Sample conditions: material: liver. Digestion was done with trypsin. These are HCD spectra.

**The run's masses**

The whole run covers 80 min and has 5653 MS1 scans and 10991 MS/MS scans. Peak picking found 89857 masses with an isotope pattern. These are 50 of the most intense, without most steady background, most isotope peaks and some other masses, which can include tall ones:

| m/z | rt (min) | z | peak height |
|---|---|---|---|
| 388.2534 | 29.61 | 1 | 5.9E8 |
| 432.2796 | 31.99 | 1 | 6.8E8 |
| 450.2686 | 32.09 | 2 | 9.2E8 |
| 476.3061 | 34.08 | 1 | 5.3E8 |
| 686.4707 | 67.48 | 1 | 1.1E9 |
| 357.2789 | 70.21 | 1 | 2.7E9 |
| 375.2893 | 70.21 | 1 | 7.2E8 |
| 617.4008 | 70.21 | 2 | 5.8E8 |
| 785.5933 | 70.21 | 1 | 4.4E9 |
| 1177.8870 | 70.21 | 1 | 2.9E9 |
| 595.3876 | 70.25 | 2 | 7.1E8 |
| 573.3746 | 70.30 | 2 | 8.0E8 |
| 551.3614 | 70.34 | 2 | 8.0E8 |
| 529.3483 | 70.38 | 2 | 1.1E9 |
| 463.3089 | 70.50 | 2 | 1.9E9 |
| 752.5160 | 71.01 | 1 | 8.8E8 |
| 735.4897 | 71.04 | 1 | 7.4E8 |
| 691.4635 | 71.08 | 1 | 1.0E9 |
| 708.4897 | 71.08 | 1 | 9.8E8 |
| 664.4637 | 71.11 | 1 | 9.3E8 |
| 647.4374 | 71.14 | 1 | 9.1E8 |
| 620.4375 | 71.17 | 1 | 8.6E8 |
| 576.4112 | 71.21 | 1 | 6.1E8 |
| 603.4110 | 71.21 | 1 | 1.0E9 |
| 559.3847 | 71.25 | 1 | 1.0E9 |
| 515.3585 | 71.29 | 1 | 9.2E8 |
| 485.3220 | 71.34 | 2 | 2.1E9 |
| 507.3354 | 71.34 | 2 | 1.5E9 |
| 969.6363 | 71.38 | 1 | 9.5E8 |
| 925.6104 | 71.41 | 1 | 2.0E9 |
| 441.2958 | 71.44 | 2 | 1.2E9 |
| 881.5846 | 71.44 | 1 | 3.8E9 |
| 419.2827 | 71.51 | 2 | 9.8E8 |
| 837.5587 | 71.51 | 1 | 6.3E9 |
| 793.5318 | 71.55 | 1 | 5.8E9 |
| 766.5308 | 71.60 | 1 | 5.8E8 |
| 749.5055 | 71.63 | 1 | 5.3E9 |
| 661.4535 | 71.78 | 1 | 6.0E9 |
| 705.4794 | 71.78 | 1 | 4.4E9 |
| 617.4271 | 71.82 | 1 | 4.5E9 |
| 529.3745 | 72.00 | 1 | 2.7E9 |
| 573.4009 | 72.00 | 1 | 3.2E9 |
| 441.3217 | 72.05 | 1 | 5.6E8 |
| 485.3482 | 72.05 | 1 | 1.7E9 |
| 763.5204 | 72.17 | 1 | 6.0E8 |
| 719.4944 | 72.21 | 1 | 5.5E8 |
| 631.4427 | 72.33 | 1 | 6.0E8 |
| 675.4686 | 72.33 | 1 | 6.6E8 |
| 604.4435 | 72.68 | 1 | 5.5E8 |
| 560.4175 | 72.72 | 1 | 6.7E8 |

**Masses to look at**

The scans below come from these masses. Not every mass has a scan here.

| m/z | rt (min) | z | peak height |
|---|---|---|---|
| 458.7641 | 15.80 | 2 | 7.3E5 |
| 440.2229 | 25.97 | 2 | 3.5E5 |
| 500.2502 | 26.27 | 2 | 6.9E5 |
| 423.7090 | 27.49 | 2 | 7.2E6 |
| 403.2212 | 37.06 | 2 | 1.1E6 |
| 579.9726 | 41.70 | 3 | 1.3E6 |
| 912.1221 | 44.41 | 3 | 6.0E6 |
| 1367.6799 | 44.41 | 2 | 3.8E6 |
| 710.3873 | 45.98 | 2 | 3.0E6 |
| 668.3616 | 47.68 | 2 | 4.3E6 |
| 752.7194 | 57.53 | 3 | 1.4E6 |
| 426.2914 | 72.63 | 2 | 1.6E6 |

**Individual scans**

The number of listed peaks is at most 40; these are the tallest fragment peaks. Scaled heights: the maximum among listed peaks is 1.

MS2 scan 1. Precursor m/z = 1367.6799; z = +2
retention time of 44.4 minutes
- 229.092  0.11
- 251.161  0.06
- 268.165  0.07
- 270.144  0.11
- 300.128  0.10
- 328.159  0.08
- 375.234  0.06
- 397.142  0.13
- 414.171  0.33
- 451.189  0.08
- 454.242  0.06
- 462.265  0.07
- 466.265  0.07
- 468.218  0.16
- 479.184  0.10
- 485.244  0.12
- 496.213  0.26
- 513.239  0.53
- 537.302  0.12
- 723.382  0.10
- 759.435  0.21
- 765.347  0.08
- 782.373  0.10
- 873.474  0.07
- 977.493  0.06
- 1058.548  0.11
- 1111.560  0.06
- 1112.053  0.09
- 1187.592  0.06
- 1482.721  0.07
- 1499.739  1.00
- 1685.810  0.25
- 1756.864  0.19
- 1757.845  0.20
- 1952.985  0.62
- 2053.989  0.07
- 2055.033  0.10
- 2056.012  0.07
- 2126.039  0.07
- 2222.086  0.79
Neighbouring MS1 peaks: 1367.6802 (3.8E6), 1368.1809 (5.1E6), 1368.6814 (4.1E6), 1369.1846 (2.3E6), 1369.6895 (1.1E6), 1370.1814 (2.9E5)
Suggested sequence: NANNVPATPVAWPSQEGQNPSLSSIR
Chance of being right: 0.99
Ion assignments:
- int(NN), 229.092
- int(VPA), 268.165
- int(PAT), 270.144
- b(3), 300.128
- int(NNV), 328.159
- y(3), 375.234
- b(4)-NH3, 397.142
- b(4), 414.171
- int(PVAW), 454.242
- y(4), 462.265
- int(PATPV), 466.265
- a(5), 485.244
- b(5)-NH3, 496.213
- b(5), 513.239
- int(PATPVA), 537.302
- y(7), 759.435
- b(8)-NH3, 765.347
- b(8), 782.373
- y(8), 873.474
- y(10), 1058.548
- y(21)²⁺, 1111.560
- y(21)²⁺ M+1, 1112.053
- y(11), 1187.592
- y(14)-NH3, 1482.721
- y(14), 1499.739
- y(15), 1685.810
- y(16), 1756.864
- y(18), 1952.985
- y(21), 2222.086

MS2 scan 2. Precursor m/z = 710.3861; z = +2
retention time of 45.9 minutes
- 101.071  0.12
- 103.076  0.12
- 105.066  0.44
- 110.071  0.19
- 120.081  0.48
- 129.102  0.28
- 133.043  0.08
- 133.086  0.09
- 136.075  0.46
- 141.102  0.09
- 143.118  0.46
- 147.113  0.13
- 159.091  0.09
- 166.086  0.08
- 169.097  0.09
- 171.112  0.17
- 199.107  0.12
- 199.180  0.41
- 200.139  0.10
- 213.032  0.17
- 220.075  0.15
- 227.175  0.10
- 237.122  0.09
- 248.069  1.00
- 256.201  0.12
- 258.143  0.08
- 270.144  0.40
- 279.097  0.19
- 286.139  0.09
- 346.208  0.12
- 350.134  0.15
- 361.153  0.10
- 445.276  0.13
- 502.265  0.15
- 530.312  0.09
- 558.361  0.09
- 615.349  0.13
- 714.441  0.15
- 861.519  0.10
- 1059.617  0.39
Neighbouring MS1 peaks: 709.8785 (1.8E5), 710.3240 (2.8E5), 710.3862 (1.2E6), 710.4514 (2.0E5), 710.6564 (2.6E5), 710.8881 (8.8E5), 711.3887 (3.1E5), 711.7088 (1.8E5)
Suggested sequence: SC(+57.02)LPTFGVIVAQK
Chance of being right: 0.99
Ion assignments:
- imm Q, 101.071
- imm F, 120.081
- y(1)-H2O, 129.102
- imm C(cam), 133.043
- y(1), 147.113
- a(2), 220.075
- b(2), 248.069
- y(2)-NH3, 258.143
- y(3), 346.208
- b(3), 361.153
- y(4), 445.276
- int(PTFGV), 502.265
- y(10)²⁺, 530.312
- y(5), 558.361
- int(PTFGVI), 615.349
- y(8), 861.519
- y(10), 1059.617

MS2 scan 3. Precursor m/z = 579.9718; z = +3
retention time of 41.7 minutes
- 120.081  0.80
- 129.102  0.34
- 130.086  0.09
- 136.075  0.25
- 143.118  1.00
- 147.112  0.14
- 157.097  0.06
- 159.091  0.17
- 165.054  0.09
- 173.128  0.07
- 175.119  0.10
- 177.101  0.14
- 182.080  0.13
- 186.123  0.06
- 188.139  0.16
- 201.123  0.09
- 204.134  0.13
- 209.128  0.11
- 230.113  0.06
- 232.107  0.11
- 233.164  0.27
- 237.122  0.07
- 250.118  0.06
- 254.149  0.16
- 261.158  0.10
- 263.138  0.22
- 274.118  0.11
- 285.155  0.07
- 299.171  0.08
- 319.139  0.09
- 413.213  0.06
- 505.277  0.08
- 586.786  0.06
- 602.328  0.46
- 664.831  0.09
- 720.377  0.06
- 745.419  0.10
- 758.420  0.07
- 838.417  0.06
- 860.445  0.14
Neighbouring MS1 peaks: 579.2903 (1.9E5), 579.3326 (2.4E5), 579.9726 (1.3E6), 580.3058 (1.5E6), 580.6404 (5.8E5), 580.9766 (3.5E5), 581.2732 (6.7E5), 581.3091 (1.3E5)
Suggested sequence: (+57.02)-LQASWVTHGVPPGFGK
Chance of being right: 0.40
Ion assignments:
- imm F, 120.081
- y(1)-H2O, 129.102
- y(1)-NH3, 130.086
- a(1), 143.118
- y(1), 147.112
- int(GV), 157.097
- imm W, 159.091
- int(VT-CO), 173.128
- y(2)-H2O, 186.123
- int(VT), 201.123
- y(2), 204.134
- int(GVP), 254.149
- int(SW), 274.118
- b(2), 299.171
- y(5), 505.277
- y(6), 602.328
- y(14)²⁺, 720.377
- y(8), 758.420

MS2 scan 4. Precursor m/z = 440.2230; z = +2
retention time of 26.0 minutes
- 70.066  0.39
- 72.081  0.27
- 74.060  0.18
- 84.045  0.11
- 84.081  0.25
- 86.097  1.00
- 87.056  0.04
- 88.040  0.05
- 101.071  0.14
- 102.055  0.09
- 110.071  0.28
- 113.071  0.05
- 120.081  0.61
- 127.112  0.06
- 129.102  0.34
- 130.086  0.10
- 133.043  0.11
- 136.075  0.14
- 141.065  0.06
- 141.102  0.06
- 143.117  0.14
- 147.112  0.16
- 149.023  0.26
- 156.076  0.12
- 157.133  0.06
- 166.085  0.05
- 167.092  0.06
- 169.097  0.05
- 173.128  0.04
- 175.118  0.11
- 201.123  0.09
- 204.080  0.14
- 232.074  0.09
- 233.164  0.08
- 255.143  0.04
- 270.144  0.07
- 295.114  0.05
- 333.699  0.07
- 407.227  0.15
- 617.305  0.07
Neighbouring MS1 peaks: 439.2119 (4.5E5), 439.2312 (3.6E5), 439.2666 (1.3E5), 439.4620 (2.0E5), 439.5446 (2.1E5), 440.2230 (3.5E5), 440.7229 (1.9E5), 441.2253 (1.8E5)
Suggested sequence: unidentified

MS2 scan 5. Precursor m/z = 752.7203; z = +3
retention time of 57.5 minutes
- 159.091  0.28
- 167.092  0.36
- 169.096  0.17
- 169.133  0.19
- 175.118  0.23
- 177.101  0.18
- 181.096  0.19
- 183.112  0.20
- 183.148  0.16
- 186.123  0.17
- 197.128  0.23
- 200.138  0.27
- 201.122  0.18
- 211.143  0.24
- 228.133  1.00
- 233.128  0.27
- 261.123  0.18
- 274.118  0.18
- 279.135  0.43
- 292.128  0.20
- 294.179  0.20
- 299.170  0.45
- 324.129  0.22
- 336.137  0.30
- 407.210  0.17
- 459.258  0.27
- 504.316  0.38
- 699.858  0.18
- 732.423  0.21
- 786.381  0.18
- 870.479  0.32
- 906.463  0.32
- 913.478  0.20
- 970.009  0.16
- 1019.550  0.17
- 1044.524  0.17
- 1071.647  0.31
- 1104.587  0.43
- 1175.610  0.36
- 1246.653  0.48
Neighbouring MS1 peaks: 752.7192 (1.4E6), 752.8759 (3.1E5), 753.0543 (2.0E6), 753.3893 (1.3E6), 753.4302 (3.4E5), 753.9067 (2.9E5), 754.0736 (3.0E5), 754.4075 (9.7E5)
Suggested sequence: (+57.02)-IGAFSYGSGLAASFFSFRVSK
Chance of being right: 0.40
Ion assignments:
- a(2), 200.138
- b(2), 228.133
- b(3), 299.170
- y(7), 870.479
- y(9), 1104.587
- y(10), 1175.610
- y(11), 1246.653

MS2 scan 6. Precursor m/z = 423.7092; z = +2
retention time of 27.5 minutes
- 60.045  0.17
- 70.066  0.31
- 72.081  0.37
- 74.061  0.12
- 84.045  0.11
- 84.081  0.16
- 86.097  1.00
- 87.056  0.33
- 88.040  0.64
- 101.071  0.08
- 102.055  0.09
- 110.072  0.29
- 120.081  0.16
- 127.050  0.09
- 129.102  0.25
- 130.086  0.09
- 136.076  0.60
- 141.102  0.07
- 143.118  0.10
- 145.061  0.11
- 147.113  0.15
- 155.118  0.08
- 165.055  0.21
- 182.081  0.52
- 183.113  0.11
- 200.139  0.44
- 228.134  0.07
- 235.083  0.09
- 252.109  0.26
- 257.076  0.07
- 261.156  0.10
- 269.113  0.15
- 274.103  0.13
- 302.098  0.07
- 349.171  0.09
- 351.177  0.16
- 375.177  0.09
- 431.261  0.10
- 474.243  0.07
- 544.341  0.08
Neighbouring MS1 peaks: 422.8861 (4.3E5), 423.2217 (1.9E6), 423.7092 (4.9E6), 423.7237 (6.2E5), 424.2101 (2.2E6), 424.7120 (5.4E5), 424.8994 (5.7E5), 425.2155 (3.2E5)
Suggested sequence: not identified

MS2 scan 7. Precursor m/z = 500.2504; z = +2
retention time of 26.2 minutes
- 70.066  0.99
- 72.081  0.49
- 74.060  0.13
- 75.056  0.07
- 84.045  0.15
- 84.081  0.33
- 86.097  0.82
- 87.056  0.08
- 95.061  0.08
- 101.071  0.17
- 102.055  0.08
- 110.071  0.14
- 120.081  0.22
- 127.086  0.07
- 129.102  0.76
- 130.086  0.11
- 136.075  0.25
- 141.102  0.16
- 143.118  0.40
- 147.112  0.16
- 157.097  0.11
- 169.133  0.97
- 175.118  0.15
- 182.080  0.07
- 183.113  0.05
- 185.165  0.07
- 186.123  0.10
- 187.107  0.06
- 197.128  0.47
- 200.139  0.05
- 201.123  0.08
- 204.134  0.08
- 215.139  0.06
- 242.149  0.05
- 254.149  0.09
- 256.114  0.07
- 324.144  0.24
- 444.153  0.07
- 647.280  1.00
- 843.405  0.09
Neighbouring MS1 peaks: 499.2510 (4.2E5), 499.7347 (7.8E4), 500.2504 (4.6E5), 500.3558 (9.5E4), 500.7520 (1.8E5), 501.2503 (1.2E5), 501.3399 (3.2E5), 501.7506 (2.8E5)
Suggested sequence: GVPVPGC(+57.02)EGK
Chance of being right: 0.99
Ion assignments:
- imm P, 70.066
- imm V, 72.081
- imm E-H2O, 84.045
- imm K-NH3, 84.081
- imm E, 102.055
- a(2), 129.102
- y(1)-NH3, 130.086
- y(1), 147.112
- b(2), 157.097
- int(VP-CO), 169.133
- y(2)-H2O, 186.123
- y(2)-NH3, 187.107
- int(VP), 197.128
- y(2), 204.134
- b(3), 254.149
- y(6)²⁺, 324.144
- int(PGC(+57.02)E), 444.153
- y(6), 647.280
- y(8), 843.405

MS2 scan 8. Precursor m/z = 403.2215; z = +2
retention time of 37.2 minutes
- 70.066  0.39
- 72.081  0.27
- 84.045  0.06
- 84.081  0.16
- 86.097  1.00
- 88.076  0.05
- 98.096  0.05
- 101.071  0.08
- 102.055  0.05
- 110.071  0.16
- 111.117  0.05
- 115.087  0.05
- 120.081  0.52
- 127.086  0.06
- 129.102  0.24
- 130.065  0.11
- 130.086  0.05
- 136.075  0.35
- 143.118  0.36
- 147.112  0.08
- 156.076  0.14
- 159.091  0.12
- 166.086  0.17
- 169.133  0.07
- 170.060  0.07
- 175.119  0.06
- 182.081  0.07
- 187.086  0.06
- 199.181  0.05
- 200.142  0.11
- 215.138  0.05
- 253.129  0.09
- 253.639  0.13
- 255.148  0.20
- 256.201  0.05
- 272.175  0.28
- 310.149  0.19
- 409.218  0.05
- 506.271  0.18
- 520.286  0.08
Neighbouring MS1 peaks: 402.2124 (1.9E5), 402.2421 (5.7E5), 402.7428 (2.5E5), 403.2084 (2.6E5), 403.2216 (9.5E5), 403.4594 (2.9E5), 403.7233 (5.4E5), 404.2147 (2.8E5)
Suggested sequence: WLPVGPH
Chance of being right: 0.98
Ion assignments:
- imm P, 70.066
- imm V, 72.081
- imm L/I, 86.097
- imm H, 110.071
- y(1), 156.076
- imm W, 159.091
- y(2), 253.129
- y(5)²⁺, 253.639
- a(2), 272.175
- y(3), 310.149
- y(4), 409.218
- y(5), 506.271

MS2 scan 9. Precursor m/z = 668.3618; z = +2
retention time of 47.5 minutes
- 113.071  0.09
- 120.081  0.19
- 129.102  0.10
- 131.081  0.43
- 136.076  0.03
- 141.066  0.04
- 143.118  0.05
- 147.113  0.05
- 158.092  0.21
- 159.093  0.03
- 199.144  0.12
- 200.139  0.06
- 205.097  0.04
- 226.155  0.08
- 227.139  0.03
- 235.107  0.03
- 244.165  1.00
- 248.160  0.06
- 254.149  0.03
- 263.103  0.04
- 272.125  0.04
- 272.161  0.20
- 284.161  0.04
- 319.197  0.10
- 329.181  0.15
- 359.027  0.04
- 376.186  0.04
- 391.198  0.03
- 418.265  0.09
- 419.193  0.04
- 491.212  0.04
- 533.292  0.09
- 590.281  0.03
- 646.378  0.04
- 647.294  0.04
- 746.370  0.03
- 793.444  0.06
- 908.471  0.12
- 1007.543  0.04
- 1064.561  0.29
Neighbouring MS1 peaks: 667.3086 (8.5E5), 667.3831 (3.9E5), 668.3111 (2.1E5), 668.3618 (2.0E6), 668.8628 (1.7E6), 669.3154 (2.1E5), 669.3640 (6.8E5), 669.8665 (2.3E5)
Suggested sequence: (+57.02)-TLGVDFIDVATK
Chance of being right: 0.70
Ion assignments:
- imm F, 120.081
- y(1)-H2O, 129.102
- a(1), 131.081
- y(1), 147.113
- int(DF-CO), 235.107
- a(2), 244.165
- y(2), 248.160
- b(2)-H2O, 254.149
- int(DF), 263.103
- int(GVD), 272.125
- b(2), 272.161
- y(3), 319.197
- b(3), 329.181
- int(DFI), 376.186
- y(4), 418.265
- int(GVDF), 419.193
- int(DFID), 491.212
- y(5), 533.292
- y(6), 646.378
- y(7), 793.444
- y(8), 908.471
- y(9), 1007.543
- y(10), 1064.561

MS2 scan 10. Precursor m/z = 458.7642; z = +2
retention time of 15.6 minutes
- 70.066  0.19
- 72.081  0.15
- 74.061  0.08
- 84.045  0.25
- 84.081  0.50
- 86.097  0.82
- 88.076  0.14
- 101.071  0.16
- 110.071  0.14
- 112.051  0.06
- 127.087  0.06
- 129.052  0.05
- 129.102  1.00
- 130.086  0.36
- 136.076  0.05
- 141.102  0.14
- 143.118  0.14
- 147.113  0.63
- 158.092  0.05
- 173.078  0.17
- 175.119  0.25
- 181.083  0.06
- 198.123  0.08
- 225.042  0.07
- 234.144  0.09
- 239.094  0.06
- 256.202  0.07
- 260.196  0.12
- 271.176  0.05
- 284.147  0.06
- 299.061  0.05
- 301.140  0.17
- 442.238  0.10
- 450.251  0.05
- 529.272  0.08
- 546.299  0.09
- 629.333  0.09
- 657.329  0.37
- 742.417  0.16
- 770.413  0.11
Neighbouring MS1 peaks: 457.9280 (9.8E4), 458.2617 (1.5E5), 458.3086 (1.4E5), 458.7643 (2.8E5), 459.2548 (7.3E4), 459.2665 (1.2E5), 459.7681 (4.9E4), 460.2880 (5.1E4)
Suggested sequence: (+57.02)-RVESQLK
Chance of being right: 0.50
Ion assignments:
- imm V, 72.081
- imm E-H2O, 84.045
- imm K-NH3, 84.081
- imm L/I, 86.097
- imm Q, 101.071
- y(1)-H2O, 129.102
- y(1)-NH3, 130.086
- y(1), 147.113
- y(2), 260.196
- b(3), 442.238
- p-NH3²⁺, 450.251
- b(4), 529.272
- a(5), 629.333
- b(5), 657.329
- a(6), 742.417
- b(6), 770.413

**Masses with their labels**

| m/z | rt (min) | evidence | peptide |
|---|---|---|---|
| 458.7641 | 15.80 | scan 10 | (+57.02)-RVESQLK (only a guess) |
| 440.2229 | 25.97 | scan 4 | unlabelled |
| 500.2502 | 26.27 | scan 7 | GVPVPGC(+57.02)EGK |
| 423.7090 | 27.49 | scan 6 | unlabelled |
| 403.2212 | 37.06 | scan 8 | WLPVGPH |
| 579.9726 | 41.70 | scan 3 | (+57.02)-LQASWVTHGVPPGFGK (only a guess) |
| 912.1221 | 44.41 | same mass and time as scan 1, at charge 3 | NANNVPATPVAWPSQEGQNPSLSSIR |
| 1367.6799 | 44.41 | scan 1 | NANNVPATPVAWPSQEGQNPSLSSIR |
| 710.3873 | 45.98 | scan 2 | SC(+57.02)LPTFGVIVAQK |
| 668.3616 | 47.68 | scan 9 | (+57.02)-TLGVDFIDVATK (uncertain) |
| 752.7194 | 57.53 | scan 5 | (+57.02)-IGAFSYGSGLAASFFSFRVSK (only a guess) |
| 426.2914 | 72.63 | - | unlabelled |